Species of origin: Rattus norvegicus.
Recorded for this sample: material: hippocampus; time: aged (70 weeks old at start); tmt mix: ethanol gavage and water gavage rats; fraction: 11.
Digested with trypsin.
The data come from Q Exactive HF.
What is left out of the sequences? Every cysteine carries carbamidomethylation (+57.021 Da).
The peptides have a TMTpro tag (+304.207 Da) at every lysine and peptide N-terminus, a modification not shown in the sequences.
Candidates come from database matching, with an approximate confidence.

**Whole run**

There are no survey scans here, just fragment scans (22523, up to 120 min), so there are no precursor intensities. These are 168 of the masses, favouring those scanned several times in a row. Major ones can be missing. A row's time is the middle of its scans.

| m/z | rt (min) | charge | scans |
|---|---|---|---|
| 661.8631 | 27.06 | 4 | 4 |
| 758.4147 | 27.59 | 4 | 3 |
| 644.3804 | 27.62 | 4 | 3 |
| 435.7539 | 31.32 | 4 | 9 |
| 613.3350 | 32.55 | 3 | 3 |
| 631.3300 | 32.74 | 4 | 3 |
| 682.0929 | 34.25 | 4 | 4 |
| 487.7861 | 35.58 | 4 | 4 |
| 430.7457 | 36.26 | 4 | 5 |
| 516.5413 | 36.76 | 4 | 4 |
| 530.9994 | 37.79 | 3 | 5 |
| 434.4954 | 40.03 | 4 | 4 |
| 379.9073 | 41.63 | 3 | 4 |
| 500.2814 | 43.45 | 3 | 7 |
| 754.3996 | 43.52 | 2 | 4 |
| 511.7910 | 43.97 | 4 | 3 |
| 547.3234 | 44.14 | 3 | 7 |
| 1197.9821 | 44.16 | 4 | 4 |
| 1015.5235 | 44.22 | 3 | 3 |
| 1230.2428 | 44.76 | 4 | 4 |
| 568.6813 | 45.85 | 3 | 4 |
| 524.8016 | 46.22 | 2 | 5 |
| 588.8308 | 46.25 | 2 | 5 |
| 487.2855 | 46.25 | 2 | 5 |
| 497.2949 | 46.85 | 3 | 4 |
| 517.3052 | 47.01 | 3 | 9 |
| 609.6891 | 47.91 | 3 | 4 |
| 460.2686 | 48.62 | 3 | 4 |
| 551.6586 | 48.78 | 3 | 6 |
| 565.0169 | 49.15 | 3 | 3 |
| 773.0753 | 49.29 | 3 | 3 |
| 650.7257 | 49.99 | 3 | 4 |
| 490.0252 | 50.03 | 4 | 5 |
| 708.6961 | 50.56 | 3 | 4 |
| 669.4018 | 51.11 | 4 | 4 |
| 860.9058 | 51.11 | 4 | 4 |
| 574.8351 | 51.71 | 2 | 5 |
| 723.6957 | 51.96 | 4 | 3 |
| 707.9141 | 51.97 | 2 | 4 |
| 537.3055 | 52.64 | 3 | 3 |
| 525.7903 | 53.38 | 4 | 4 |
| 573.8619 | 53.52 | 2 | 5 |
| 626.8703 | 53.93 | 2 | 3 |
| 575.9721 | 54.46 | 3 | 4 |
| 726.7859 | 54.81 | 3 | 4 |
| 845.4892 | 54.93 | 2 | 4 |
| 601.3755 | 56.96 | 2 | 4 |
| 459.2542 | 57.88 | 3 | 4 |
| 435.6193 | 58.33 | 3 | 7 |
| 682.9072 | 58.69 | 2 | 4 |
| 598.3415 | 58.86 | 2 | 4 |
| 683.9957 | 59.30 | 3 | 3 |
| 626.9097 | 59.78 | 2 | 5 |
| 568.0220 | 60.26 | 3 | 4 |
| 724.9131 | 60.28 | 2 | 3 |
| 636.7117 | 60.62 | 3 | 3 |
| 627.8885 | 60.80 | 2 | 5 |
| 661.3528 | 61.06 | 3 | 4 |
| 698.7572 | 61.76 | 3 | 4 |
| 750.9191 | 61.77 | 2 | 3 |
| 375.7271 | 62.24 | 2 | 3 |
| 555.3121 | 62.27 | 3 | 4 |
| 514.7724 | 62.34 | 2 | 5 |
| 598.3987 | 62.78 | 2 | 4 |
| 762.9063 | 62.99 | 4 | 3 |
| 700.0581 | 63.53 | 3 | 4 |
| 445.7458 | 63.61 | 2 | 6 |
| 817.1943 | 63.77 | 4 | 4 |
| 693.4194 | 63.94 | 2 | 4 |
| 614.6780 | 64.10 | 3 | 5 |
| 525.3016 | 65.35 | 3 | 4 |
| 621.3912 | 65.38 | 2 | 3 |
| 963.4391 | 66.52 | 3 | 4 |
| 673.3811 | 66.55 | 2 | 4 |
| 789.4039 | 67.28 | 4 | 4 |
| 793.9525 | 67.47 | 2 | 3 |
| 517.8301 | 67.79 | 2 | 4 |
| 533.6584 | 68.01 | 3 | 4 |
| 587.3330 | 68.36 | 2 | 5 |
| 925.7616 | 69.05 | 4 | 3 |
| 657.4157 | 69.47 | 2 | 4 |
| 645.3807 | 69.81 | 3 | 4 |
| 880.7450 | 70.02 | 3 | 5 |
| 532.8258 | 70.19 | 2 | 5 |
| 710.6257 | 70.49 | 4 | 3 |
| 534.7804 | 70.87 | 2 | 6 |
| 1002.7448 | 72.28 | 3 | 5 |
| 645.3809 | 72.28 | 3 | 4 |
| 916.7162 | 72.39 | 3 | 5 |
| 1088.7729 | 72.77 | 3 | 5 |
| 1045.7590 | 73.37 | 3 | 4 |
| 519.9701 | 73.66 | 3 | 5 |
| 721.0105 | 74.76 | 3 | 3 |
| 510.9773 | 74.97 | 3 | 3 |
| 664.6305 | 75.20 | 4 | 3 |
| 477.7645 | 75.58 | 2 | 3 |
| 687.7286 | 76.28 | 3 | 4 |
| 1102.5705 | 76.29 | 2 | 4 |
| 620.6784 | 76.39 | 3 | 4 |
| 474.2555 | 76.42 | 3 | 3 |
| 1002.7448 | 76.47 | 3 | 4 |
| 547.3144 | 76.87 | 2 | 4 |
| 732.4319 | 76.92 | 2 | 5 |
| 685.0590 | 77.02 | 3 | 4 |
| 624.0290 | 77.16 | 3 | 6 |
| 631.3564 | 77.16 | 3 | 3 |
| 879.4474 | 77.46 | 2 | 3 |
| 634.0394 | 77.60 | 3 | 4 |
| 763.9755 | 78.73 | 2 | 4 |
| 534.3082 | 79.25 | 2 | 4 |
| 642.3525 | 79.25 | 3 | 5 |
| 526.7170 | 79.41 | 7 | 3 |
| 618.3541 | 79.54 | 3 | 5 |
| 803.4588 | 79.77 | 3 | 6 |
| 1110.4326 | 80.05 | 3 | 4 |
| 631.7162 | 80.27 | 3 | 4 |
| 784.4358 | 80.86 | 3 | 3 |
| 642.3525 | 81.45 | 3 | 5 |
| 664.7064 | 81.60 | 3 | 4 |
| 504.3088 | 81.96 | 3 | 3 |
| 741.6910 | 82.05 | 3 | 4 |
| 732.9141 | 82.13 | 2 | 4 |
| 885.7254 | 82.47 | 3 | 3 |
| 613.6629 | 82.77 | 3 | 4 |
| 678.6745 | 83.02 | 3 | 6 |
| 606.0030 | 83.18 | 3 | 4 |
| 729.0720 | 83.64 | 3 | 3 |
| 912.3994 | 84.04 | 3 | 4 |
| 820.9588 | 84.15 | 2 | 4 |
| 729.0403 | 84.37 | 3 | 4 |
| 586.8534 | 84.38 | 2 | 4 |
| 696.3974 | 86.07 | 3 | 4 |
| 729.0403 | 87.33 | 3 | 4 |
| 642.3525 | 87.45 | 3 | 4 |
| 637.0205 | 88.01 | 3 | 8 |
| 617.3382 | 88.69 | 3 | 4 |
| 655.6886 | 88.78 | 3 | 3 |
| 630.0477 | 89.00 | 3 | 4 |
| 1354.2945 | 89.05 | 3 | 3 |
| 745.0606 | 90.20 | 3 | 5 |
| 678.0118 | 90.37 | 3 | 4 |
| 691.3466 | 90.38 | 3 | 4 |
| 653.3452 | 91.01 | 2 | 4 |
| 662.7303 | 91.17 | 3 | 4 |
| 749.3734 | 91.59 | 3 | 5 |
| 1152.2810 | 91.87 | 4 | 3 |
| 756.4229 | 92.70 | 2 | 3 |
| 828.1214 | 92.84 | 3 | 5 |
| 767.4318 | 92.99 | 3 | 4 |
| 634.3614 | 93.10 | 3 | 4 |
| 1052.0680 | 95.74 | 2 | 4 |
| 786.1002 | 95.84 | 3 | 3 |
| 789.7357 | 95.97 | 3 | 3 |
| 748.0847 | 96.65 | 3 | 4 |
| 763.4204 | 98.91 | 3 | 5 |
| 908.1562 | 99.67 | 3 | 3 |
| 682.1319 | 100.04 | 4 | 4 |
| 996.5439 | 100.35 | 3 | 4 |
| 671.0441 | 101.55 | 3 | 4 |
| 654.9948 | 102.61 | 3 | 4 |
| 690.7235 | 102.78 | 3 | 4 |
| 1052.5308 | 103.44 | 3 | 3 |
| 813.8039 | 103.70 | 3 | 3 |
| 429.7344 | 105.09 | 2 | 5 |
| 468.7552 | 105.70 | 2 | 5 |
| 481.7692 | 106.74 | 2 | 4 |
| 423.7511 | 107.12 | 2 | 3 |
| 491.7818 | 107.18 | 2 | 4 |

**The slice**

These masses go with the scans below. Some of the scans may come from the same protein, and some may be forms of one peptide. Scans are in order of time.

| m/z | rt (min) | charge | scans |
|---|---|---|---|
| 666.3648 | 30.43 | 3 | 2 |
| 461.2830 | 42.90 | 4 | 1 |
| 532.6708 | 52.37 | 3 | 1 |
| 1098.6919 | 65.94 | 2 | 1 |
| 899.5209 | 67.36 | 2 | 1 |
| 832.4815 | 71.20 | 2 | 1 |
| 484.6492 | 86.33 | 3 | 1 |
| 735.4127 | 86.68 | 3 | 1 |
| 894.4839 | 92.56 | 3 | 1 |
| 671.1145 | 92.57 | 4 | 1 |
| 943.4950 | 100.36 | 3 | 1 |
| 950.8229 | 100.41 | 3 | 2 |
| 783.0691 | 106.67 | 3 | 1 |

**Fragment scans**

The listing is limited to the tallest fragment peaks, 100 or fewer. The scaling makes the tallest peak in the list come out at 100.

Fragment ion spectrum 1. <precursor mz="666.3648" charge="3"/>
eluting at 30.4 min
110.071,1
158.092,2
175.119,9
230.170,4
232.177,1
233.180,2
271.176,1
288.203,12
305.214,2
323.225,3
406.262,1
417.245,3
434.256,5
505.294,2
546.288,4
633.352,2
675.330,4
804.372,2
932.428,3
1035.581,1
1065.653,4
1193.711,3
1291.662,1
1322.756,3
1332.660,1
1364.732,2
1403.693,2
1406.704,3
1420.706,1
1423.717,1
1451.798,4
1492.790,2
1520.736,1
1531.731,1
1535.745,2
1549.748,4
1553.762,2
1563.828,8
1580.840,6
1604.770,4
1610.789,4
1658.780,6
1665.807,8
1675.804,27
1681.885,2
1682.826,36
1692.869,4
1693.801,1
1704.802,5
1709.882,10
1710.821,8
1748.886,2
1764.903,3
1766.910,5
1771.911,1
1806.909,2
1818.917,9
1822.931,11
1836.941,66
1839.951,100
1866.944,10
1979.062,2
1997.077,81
Interpreted peaks:
  175.119 y(1) +R
  288.203 y(2) +L
  417.245 y(3) +E
  546.288 y(4) +E
  675.330 y(5) +E
  804.372 y(6) +E
  932.428 y(7) +Q
  1364.732 y(8) +K
  1492.790 y(9) +Q
  1563.828 y(10) +A
  434.256 b(1) +E
  505.294 b(2) +A
  633.352 b(3) +Q
  1065.653 b(4) +K
  1193.711 b(5) +Q
  1322.756 b(6) +E
  1451.798 b(7) +E
  1580.840 b(8) +E
  1709.882 b(9) +E
  158.092 y(1)-17
  271.176 y(2)-17
  1692.869 b(9)-17
  406.262 a(1)
  1681.885 a(9)
  1997.077 precursor
  305.214 whole tag
Interpretation: EAQKQEEEELR [99%]
From: Capping protein inhibiting regulator of actin dynamics (Cracd, A0ABK0LCY4)

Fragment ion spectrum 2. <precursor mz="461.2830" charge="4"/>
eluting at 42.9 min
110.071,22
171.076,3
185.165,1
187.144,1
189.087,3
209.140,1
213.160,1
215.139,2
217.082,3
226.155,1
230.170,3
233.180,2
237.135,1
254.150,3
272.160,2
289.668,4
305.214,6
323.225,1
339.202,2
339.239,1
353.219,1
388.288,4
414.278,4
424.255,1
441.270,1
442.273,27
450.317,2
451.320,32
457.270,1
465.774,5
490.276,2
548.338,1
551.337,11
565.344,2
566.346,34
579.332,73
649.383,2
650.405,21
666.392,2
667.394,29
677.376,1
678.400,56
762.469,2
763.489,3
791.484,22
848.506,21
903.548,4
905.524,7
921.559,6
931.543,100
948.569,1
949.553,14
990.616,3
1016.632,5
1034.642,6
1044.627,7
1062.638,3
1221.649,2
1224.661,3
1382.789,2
Interpreted peaks:
  451.320 y(1) +K
  566.346 y(2) +D
  667.394 y(3) +T
  442.273 b(1) +H
  579.332 b(2) +H
  678.400 b(3) +V
  791.484 b(4) +L
  848.506 b(5) +G
  949.553 b(6) +T
  1062.638 b(7) +I
  548.338 y(2)-18
  649.383 y(3)-18
  762.469 y(4)-18
  931.543 b(6)-18
  1044.627 b(7)-18
  414.278 a(1)
  551.337 a(2)
  650.405 a(3)
  763.489 a(4)
  1034.642 a(7)
  921.559 precursor(2+)
  185.165 internal VL-28
  187.144 internal TI-28
  189.087 internal TD-28
  209.140 internal HV-28
  213.160 internal VL
  215.139 internal TI
  217.082 internal TD
  237.135 internal HV
  254.150 internal LGT-18
  272.160 internal LGT
  110.071 imm(H)
  305.214 whole tag
Interpretation: HHVLGTIITDK [99%]
From: Nodal modulator 1 (Nomo1, D3ZSA9)

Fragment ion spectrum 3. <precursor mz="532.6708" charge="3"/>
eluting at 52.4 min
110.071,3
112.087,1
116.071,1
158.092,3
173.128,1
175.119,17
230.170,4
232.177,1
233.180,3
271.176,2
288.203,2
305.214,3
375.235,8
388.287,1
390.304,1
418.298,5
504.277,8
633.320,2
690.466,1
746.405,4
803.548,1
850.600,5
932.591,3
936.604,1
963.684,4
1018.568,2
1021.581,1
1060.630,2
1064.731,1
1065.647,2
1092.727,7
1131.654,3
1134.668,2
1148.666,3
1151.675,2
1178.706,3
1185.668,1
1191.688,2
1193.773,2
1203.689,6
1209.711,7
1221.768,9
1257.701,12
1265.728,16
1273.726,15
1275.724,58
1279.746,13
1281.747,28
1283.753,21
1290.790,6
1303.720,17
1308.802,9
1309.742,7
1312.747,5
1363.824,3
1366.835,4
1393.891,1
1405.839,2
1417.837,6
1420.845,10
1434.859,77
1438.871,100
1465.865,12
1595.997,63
Interpreted peaks:
  175.119 y(1) +R
  288.203 y(2) +L
  375.235 y(3) +S
  504.277 y(4) +E
  633.320 y(5) +E
  746.405 y(6) +L
  1178.706 y(7) +K
  418.298 b(1) +L
  850.600 b(2) +K
  963.684 b(3) +L
  1092.727 b(4) +E
  1221.768 b(5) +E
  1308.802 b(6) +S
  158.092 y(1)-17
  271.176 y(2)-17
  1290.790 b(6)-18
  390.304 a(1)
  1064.731 a(4)
  1193.773 a(5)
  1595.997 precursor
  112.087 imm(R-17)
  305.214 whole tag
Interpretation: LKLEESLR [99%]
From: ATP-sensitive inward rectifier potassium channel 10 (Kcnj10, P49655)

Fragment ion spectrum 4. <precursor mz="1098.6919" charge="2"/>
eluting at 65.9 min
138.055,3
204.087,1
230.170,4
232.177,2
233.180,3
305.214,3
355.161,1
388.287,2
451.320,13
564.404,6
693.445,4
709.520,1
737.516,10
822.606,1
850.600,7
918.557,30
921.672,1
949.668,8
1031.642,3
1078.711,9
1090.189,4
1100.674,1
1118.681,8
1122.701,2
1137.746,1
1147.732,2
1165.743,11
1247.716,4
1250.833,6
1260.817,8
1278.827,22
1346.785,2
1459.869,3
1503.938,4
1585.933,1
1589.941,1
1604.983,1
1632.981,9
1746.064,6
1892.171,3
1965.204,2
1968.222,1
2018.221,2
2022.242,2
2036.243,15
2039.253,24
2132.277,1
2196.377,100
Interpreted peaks:
  451.320 y(1) +K
  564.404 y(2) +I
  693.445 y(3) +E
  918.557 y(5) +PQ
  1031.642 y(6) +L
  1118.681 y(7) +S
  1247.716 y(8) +E
  1346.785 y(9) +V
  1459.869 y(10) +L
  737.516 b(1) +K
  850.600 b(2) +L
  949.668 b(3) +V
  1078.711 b(4) +E
  1165.743 b(5) +S
  1278.827 b(6) +L
  1503.938 b(8) +PQ
  1632.981 b(9) +E
  1746.064 b(10) +I
  1147.732 b(5)-18
  1260.817 b(6)-18
  709.520 a(1)
  822.606 a(2)
  921.672 a(3)
  1137.746 a(5)
  1250.833 a(6)
  1604.983 a(9)
  1090.189 precursor-17(2+)
  2196.377 precursor
  355.161 internal PQE
  305.214 whole tag
Interpretation: KLVESLPQEIK [99%]
From: Large ribosomal subunit protein bL12m (Mrpl12, D3ZXF9)

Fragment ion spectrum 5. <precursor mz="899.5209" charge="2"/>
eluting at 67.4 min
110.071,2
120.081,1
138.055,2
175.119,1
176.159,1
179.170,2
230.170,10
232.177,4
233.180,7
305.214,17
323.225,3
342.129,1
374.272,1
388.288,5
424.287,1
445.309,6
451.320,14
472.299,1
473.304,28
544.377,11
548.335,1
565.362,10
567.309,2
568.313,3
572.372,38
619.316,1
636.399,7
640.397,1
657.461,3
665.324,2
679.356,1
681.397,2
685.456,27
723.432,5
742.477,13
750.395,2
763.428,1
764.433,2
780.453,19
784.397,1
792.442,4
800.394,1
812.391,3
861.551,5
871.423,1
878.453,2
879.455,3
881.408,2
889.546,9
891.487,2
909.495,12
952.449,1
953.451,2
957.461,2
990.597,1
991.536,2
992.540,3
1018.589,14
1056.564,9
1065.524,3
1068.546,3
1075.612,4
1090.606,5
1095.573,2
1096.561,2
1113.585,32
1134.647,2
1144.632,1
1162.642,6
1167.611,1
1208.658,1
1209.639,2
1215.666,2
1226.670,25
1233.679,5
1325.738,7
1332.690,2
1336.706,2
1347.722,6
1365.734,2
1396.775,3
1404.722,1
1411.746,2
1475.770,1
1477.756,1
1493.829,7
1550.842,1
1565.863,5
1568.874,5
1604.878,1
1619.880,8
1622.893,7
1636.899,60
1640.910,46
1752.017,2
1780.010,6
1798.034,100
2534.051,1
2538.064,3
Interpreted peaks:
  451.320 y(1) +K
  565.362 y(2) +N
  636.399 y(3) +A
  723.432 y(4) +S
  780.453 y(5) +G
  909.495 y(6) +E
  1056.564 y(7) +F
  1113.585 y(8) +G
  1226.670 y(9) +L
  1325.738 y(10) +V
  1396.775 y(11) +A
  473.304 b(2) +PA
  572.372 b(3) +V
  685.456 b(4) +L
  742.477 b(5) +G
  889.546 b(6) +F
  1018.589 b(7) +E
  1075.612 b(8) +G
  1162.642 b(9) +S
  1233.679 b(10) +A
  1347.722 b(11) +N
  548.335 y(2)-17
  763.428 y(5)-17
  891.487 y(6)-18
  1095.573 y(8)-18
  1096.561 y(8)-17
  1208.658 y(9)-18
  1209.639 y(9)-17
  1144.632 b(9)-18
  1215.666 b(10)-18
  374.272 a(1)
  445.309 a(2)
  544.377 a(3)
  657.461 a(4)
  861.551 a(6)
  990.597 a(7)
  1134.647 a(9)
  1798.034 precursor
  120.081 imm(F)
  305.214 whole tag
Interpretation: PAVLGFEGSANK [99%]
From: tRNA N6-adenosine threonylcarbamoyltransferase (Osgep, Q9WVS2)

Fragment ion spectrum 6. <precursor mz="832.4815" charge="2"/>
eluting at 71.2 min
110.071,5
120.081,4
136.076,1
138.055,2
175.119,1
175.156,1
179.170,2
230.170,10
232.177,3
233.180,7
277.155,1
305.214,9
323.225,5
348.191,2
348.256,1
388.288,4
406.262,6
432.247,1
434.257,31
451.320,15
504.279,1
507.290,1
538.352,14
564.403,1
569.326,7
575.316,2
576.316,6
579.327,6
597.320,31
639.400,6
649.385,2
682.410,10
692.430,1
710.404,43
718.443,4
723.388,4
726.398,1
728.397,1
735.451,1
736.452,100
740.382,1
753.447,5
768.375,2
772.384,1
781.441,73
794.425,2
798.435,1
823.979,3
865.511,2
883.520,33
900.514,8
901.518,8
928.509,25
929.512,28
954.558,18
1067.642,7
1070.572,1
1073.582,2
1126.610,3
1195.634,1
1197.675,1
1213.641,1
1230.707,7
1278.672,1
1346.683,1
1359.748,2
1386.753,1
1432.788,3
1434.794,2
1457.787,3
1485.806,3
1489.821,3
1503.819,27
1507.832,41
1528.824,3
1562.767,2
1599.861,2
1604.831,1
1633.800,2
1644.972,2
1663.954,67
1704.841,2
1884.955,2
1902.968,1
Interpreted peaks:
  451.320 y(1) +K
  538.352 y(2) +S
  639.400 y(3) +T
  736.452 y(4) +P
  883.520 y(5) +F
  954.558 y(6) +A
  1067.642 y(7) +L
  1230.707 y(8) +Y
  434.257 b(1) +E
  597.320 b(2) +Y
  710.404 b(3) +L
  781.441 b(4) +A
  928.509 b(5) +F
  1126.610 b(7) +PT
  1213.641 b(8) +S
  718.443 y(4)-18
  865.511 y(5)-18
  1195.634 b(8)-18
  406.262 a(1)
  569.326 a(2)
  682.410 a(3)
  753.447 a(4)
  900.514 a(5)
  1663.954 precursor
  277.155 internal YL
  348.191 internal YLA
  120.081 imm(F)
  136.076 imm(Y)
  305.214 whole tag
  901.518 a(5) iso1
  929.512 b(5) iso1
Interpretation: EYLAFPTSK [99%]
From: Sphingomyelin phosphodiesterase 3 (Smpd3, O35049)

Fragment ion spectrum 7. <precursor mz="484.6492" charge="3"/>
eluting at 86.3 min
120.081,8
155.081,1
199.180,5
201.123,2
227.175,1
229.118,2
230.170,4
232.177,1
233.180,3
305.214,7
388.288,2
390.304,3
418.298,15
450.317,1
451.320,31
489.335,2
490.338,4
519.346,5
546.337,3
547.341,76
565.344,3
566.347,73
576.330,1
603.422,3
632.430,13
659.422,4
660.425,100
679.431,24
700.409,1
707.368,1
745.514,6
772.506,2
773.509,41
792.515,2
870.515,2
Interpreted peaks:
  451.320 y(1) +K
  566.347 y(2) +D
  679.431 y(3) +I
  792.515 y(4) +L
  418.298 b(1) +L
  547.341 b(2) +E
  660.425 b(3) +L
  773.509 b(4) +L
  390.304 a(1)
  519.346 a(2)
  632.430 a(3)
  745.514 a(4)
  199.180 internal LL-28
  201.123 internal ID-28
  227.175 internal LL
  229.118 internal ID
  305.214 whole tag
Interpretation: LELLIDK [99%]
From: Vesicle-associated membrane protein 7 (Vamp7, Q9JHW5)

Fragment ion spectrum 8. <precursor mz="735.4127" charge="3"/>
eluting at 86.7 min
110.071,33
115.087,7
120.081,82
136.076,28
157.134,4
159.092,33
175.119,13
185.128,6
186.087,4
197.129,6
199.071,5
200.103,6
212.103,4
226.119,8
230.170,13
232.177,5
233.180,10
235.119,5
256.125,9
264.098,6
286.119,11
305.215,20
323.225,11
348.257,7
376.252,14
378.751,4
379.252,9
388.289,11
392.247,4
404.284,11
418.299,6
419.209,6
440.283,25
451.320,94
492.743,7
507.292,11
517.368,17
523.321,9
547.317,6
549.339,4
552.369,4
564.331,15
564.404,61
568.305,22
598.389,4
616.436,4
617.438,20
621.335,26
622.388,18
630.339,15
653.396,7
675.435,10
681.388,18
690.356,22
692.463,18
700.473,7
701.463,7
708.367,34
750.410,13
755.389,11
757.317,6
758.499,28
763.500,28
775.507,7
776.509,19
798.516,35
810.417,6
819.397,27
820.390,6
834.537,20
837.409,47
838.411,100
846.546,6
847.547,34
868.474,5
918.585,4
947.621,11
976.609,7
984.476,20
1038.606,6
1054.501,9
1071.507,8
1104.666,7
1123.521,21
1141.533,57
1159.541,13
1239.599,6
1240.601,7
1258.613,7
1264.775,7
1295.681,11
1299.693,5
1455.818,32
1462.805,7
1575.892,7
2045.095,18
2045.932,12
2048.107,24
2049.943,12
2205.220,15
Interpreted peaks:
  451.320 y(1) +K
  564.404 y(2) +L
  692.463 y(3) +Q
  763.500 y(4) +A
  834.537 y(5) +A
  947.621 y(6) +L
  376.252 b(1) +A
  507.292 b(2) +M
  621.335 b(3) +N
  708.367 b(4) +S
  837.409 b(5) +E
  984.476 b(6) +F
  1071.507 b(7) +S
  675.435 y(3)-17
  690.356 b(4)-18
  819.397 b(5)-18
  820.390 b(5)-17
  1239.599 b(9)-18
  348.257 a(1)
  120.081 imm(F)
  305.215 whole tag
  1240.601 b(9)-18 iso1
Interpretation: AMNSEFSSVLAAQLK [99%]
From: Vesicle-associated membrane protein 7 (Vamp7, Q9JHW5)

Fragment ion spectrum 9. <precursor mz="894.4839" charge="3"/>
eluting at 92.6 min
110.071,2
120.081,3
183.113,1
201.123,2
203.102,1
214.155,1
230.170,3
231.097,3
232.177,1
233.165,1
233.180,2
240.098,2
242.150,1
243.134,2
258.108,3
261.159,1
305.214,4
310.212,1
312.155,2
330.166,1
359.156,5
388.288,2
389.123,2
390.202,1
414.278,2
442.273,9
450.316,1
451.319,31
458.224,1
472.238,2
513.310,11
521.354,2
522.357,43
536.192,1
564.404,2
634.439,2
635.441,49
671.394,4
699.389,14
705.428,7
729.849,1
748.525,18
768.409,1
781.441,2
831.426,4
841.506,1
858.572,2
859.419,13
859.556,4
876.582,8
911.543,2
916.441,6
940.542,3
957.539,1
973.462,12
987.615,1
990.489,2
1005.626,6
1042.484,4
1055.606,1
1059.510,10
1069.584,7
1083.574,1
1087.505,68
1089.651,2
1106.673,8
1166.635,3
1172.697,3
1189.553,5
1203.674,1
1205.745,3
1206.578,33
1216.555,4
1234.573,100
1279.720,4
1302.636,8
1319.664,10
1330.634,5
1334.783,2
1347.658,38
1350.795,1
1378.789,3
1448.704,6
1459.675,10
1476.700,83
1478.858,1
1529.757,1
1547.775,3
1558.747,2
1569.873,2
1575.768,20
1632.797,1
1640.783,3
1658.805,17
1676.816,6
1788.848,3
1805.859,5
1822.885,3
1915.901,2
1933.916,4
Interpreted peaks:
  451.319 y(1) +K
  522.357 y(2) +A
  635.441 y(3) +L
  748.525 y(4) +I
  876.582 y(5) +Q
  1005.626 y(6) +E
  1106.673 y(7) +T
  1205.745 y(8) +V
  1334.783 y(9) +E
  442.273 b(1) +H
  513.310 b(2) +A
  699.389 b(3) +W
  859.419 b(4) +C
  916.441 b(5) +G
  973.462 b(6) +G
  1087.505 b(7) +N
  1234.573 b(8) +F
  1347.658 b(9) +L
  1476.700 b(10) +E
  1575.768 b(11) +V
  1676.816 b(12) +T
  1805.859 b(13) +E
  1933.916 b(14) +Q
  859.556 y(5)-17
  987.615 y(6)-18
  1089.651 y(7)-17
  1216.555 b(8)-18
  1330.634 b(9)-17
  1459.675 b(10)-17
  729.849 b(10)-18(2+)
  1558.747 b(11)-17
  1658.805 b(12)-18
  1915.901 b(14)-18
  414.278 a(1)
  671.394 a(3)
  831.426 a(4)
  1059.510 a(7)
  1206.578 a(8)
  1319.664 a(9)
  1448.704 a(10)
  1547.775 a(11)
  183.113 internal VT-18
  201.123 internal VT
  203.102 internal TE-28
  214.155 internal QI-28
  231.097 internal TE
  233.165 internal FL-28
  240.098 internal EQ-18
  242.150 internal QI
  243.134 internal LE
  258.108 internal EQ
  261.159 internal FL
  312.155 internal EVT-18
  330.166 internal EVT
  359.156 internal TEQ
  389.123 internal CGGN
  390.202 internal FLE
  458.224 internal VTEQ
  472.238 internal TEQI
  110.071 imm(H)
  120.081 imm(F)
  305.214 whole tag
Interpretation: HAWCGGNFLEVTEQILAK [99%]
From: Vesicle-associated membrane protein 7 (Vamp7, Q9JHW5)

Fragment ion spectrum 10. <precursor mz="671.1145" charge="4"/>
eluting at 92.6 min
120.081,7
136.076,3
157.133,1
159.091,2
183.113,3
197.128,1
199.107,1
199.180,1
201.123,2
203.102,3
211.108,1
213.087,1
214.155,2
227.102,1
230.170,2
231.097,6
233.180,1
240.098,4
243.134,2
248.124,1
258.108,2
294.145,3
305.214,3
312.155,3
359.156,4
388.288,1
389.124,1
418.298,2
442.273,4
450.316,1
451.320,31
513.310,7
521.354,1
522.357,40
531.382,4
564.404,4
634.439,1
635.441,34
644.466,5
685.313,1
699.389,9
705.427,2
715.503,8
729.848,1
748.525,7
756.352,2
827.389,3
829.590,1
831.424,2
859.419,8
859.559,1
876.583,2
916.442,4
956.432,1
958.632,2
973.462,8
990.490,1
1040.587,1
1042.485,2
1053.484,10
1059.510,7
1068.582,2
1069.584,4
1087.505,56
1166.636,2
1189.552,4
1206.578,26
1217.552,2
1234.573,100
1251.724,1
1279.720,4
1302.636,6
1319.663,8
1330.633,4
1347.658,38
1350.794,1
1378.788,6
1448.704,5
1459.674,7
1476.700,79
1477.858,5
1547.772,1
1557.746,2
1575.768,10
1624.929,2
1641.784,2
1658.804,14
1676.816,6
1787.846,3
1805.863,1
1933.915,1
The same neutral mass as scan 9, at another charge and at about the same time. Shared peaks include scan 9's b(12), b(13), b(14), y(1), y(2), y(3), y(4) and y(5).
Interpreted peaks:
  451.320 y(1) +K
  522.357 y(2) +A
  635.441 y(3) +L
  748.525 y(4) +I
  876.583 y(5) +Q
  442.273 b(1) +H
  513.310 b(2) +A
  699.389 b(3) +W
  859.419 b(4) +C
  916.442 b(5) +G
  973.462 b(6) +G
  1087.505 b(7) +N
  1234.573 b(8) +F
  1347.658 b(9) +L
  1476.700 b(10) +E
  1575.768 b(11) +V
  1676.816 b(12) +T
  1805.863 b(13) +E
  1933.915 b(14) +Q
  859.559 y(5)-17
  1217.552 b(8)-17
  1330.633 b(9)-17
  1459.674 b(10)-17
  729.848 b(10)-18(2+)
  1557.746 b(11)-18
  1658.804 b(12)-18
  1787.846 b(13)-18
  831.424 a(4)
  1059.510 a(7)
  1206.578 a(8)
  1319.663 a(9)
  1448.704 a(10)
  1547.772 a(11)
  183.113 internal VT-18
  201.123 internal VT
  203.102 internal TE-28
  213.087 internal TE-18
  231.097 internal TE
  240.098 internal EQ-18
  243.134 internal LE
  258.108 internal EQ
  359.156 internal TEQ
  389.124 internal CGGN
  120.081 imm(F)
  159.091 imm(W)
  305.214 whole tag
Interpretation: HAWCGGNFLEVTEQILAK [99%]
From: Vesicle-associated membrane protein 7 (Vamp7, Q9JHW5)

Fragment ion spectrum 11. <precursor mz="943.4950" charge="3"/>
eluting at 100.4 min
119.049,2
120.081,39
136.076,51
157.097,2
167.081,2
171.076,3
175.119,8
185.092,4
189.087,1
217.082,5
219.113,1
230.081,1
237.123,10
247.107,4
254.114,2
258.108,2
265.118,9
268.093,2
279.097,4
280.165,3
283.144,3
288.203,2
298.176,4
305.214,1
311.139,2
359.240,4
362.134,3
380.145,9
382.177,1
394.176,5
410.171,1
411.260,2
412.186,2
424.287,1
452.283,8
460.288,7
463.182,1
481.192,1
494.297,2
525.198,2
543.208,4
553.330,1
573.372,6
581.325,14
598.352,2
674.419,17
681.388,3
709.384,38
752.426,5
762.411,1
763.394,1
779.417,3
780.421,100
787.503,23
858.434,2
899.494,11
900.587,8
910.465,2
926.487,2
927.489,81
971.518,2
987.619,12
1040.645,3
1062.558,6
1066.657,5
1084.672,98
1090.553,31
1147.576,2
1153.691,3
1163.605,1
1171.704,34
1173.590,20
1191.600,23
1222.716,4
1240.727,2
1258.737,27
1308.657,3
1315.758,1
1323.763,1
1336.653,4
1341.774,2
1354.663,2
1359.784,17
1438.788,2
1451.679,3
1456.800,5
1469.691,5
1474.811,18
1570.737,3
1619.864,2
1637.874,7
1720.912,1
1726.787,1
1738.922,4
Interpreted peaks:
  175.119 y(1) +R
  288.203 y(2) +I
  359.240 y(3) +A
  460.288 y(4) +T
  573.372 y(5) +L
  674.419 y(6) +T
  787.503 y(7) +L
  900.587 y(8) +I
  987.619 y(9) +S
  1084.672 y(10) +P
  1171.704 y(11) +S
  1258.737 y(12) +S
  1359.784 y(13) +T
  1474.811 y(14) +D
  1637.874 y(15) +Y
  1738.922 y(16) +T
  452.283 b(1) +F
  581.325 b(2) +E
  709.384 b(3) +Q
  780.421 b(4) +A
  927.489 b(5) +F
  1090.553 b(6) +Y
  1191.600 b(7) +T
  1354.663 b(8) +Y
  1469.691 b(9) +D
  1570.737 b(10) +T
  1066.657 y(10)-18
  1153.691 y(11)-18
  1240.727 y(12)-18
  1341.774 y(13)-18
  1456.800 y(14)-18
  1619.864 y(15)-18
  1720.912 y(16)-18
  762.411 b(4)-18
  763.394 b(4)-17
  910.465 b(5)-17
  1173.590 b(7)-18
  1336.653 b(8)-18
  1451.679 b(9)-18
  1726.787 b(12)-18
  424.287 a(1)
  553.330 a(2)
  681.388 a(3)
  752.426 a(4)
  899.494 a(5)
  1062.558 a(6)
  1163.605 a(7)
  157.097 internal SP-28
  167.081 internal SP-18
  171.076 internal TS-18
  185.092 internal SP
  189.087 internal TS
  217.082 internal DT
  219.113 internal AF
  237.123 internal YT-28
  247.107 internal YT-18
  258.108 internal EQ
  265.118 internal YT
  279.097 internal YD
  280.165 internal PSI-18
  283.144 internal FY-28
  298.176 internal PSI
  311.139 internal FY
  362.134 internal TYD-18
  380.145 internal TYD
  382.177 internal AFY
  394.176 internal FYT-18
  411.260 internal PSIL
  412.186 internal FYT
  481.192 internal TYDT
  543.208 internal YTYD
  120.081 imm(F)
  136.076 imm(Y)
  305.214 whole tag
Interpretation: FEQAFYTYDTSSPSILTLTAIR [99%]
From: Nodal modulator 1 (Nomo1, D3ZSA9)

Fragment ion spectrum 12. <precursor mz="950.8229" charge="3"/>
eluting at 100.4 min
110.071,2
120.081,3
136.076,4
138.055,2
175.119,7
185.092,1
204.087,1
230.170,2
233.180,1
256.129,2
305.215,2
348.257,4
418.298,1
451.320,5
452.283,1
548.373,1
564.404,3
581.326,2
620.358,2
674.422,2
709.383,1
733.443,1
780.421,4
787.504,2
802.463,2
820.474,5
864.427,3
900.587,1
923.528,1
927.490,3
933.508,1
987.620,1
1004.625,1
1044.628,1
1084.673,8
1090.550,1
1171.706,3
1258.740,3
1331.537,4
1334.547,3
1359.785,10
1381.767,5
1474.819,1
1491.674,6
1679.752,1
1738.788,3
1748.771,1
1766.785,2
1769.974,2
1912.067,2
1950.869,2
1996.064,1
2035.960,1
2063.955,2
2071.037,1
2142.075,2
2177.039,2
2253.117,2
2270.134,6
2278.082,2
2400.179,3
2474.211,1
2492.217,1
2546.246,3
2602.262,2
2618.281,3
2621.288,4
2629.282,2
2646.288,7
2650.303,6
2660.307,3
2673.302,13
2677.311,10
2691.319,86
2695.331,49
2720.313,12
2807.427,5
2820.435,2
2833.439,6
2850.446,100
Relative to scan 11, the neutral mass is about 21.98 Da heavier. The peaks in common include that scan's y(6), y(7), y(8), y(9), y(10), y(11), y(12) and y(13). Moved by the same mass: that scan's b(9) to 1491.674.
Interpreted peaks:
  175.119 y(1) +R
  674.422 y(6)
  787.504 y(7) +L
  900.587 y(8) +I
  987.620 y(9) +S
  1084.673 y(10) +P
  1171.706 y(11) +S
  1258.740 y(12) +S
  1359.785 y(13) +T
  2071.037 y(18)
  2142.075 y(19) +A
  2270.134 y(20) +Q
  452.283 b(1) +F
  581.326 b(2) +E
  709.383 b(3) +Q
  780.421 b(4) +A
  927.490 b(5) +F
  1090.550 b(6) +Y
  1491.674 b(9) +TYD[Cation:Na]
  1679.752 b(11) +TS
  1766.785 b(12) +S
  1950.869 b(14) +PS
  2063.955 b(15) +I
  2177.039 b(16) +L
  2278.082 b(17) +T
  2492.217 b(19) +LT
  2253.117 y(20)-17
  1748.771 b(12)-18
  2474.211 b(19)-18
  2546.246 b(20)-17
  1738.788 a(12)
  2035.960 a(15)
  2850.446 precursor
  120.081 imm(F)
  136.076 imm(Y)
  305.215 whole tag
Interpretation: FEQAFYTYDTSSPSILTLTAIR, carrying a sodium ion in place of a proton (+21.982 Da) at an undetermined site [90%]
From: Nodal modulator 1 (Nomo1, D3ZSA9)

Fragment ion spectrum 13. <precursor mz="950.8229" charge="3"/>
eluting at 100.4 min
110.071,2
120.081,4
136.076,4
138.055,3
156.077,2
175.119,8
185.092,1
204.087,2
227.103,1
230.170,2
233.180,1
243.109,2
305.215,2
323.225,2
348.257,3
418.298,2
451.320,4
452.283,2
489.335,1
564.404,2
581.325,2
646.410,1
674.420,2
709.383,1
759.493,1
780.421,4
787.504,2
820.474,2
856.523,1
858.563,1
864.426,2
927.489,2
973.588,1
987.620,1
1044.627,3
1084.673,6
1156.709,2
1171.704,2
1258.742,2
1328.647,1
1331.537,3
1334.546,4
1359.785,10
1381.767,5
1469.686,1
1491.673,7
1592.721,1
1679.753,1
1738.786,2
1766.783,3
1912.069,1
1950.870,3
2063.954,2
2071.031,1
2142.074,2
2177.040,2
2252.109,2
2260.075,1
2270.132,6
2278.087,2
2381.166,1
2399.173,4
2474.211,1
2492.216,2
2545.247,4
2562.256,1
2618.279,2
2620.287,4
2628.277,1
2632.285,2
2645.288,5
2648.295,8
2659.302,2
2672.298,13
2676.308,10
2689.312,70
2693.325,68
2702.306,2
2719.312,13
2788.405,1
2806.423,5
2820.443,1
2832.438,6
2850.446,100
Same precursor as scan 12 and at about the same time. The peaks in common include that scan's y(9), y(10), y(11), y(12), y(13), y(18), y(19) and y(20).
Interpreted peaks:
  175.119 y(1) +R
  674.420 y(6)
  787.504 y(7) +L
  987.620 y(9) +SI
  1084.673 y(10) +P
  1171.704 y(11) +S
  1258.742 y(12) +S
  1359.785 y(13) +T
  2071.031 y(18)
  2142.074 y(19) +A
  2270.132 y(20) +Q
  2399.173 y(21) +E
  452.283 b(1) +F
  581.325 b(2) +E
  709.383 b(3) +Q
  780.421 b(4) +A
  927.489 b(5) +F
  1491.673 b(9)
  1592.721 b(10) +T
  1679.753 b(11) +S
  1766.783 b(12) +S
  1950.870 b(14) +PS
  2063.954 b(15) +I
  2177.040 b(16) +L
  2278.087 b(17) +T
  2492.216 b(19) +LT
  2252.109 y(20)-18
  2381.166 y(21)-18
  2260.075 b(17)-18
  2474.211 b(19)-18
  2545.247 b(20)-18
  2659.302 b(21)-17
  1738.786 a(12)
  2850.446 precursor
  120.081 imm(F)
  136.076 imm(Y)
  305.215 whole tag
Interpretation: FEQAFYTYDTSSPSILTLTAIR with a sodium ion in place of a proton (+21.982 Da) (unlocalised) [90%]
From: Nodal modulator 1 (Nomo1, D3ZSA9)

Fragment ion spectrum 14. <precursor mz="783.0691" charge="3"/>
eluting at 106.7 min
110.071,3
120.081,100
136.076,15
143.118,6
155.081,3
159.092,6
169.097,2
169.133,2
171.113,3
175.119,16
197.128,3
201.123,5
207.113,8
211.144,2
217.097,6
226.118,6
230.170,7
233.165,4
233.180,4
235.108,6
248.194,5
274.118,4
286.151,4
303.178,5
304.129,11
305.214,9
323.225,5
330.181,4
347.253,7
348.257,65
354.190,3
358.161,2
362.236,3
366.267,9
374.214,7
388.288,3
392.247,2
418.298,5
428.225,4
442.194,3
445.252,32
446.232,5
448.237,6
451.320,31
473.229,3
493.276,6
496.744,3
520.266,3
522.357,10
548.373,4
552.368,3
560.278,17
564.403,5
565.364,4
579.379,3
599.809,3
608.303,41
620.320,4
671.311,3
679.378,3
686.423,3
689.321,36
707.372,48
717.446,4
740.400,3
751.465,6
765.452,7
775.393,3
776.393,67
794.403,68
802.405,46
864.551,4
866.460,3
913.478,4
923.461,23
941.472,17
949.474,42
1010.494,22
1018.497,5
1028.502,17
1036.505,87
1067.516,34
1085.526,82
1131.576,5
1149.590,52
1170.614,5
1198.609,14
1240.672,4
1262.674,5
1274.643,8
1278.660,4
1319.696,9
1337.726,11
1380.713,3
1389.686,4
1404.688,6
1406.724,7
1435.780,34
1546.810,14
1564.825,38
Interpreted peaks:
  175.119 y(1) +R
  303.178 y(2) +Q
  374.214 y(3) +A
  445.252 y(4) +A
  560.278 y(5) +D
  689.321 y(6) +E
  802.405 y(7) +I
  949.474 y(8) +F
  1036.505 y(9) +S
  1149.590 y(10) +L
  1262.674 y(11) +I
  1319.696 y(12) +G
  1406.724 y(13) +S
  362.236 b(1) +G
  493.276 b(2) +M
  608.303 b(3) +D
  707.372 b(4) +V
  794.403 b(5) +S
  941.472 b(6) +F
  1028.502 b(7) +S
  1085.526 b(8) +G
  1198.609 b(9) +I
  286.151 y(2)-17
  428.225 y(4)-17
  671.311 y(6)-18
  1018.497 y(9)-18
  1131.576 y(10)-18
  776.393 b(5)-18
  923.461 b(6)-18
  1010.494 b(7)-18
  1067.516 b(8)-18
  1380.713 b(11)-18
  679.378 a(4)
  913.478 a(6)
  1170.614 a(9)
  143.118 internal GI-28
  171.113 internal GI
  201.123 internal LS
  207.113 internal SF-28
  217.097 internal SF-18
  235.108 internal SF
  358.161 internal IED
  120.081 imm(F)
  305.214 whole tag
Interpretation: GMDVSFSGILSFIEDAAQR [99%]
From: tRNA N6-adenosine threonylcarbamoyltransferase (Osgep, Q9WVS2)

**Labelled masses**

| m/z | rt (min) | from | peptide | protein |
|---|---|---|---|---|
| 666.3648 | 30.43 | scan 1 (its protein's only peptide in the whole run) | EAQKQEEEELR | Cracd (rests on one peptide) |
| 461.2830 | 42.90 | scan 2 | HHVLGTIITDK | Nomo1 |
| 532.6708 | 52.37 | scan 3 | LKLEESLR | Kcnj10 |
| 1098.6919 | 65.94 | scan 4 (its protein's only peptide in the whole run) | KLVESLPQEIK | Mrpl12 (rests on one peptide) |
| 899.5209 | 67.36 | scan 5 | PAVLGFEGSANK | Osgep |
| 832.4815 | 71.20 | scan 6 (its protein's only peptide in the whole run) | EYLAFPTSK | Smpd3 (rests on one peptide) |
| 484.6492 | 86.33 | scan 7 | LELLIDK | Vamp7 |
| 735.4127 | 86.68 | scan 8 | AMNSEFSSVLAAQLK | Vamp7 |
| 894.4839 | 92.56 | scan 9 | HAWCGGNFLEVTEQILAK | Vamp7 |
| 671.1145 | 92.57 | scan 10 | HAWCGGNFLEVTEQILAK | Vamp7 |
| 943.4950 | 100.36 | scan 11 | FEQAFYTYDTSSPSILTLTAIR | Nomo1 |
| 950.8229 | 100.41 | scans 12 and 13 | FEQAFYTYDTSSPSILTLTAIR and a sodium ion in place of a proton (+21.982 Da), position not fixed by the fragments | Nomo1 |
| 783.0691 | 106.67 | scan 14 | GMDVSFSGILSFIEDAAQR | Osgep |

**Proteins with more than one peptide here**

- Scans 2, 11, 12 and 13: 2 peptides of Nodal modulator 1 (Nomo1, D3ZSA9). These scans cover residues 636-668 of its 1230 residues.
- Scans 5 and 14: 2 peptides of tRNA N6-adenosine threonylcarbamoyltransferase (Osgep, Q9WVS2). These scans cover residues 2-13 and 199-217 of its 335 residues.
- Scans 7, 8, 9 and 10: 3 peptides of Vesicle-associated membrane protein 7 (Vamp7, Q9JHW5). These scans cover residues 18-35, 101-115 and 154-160 of its 220 residues.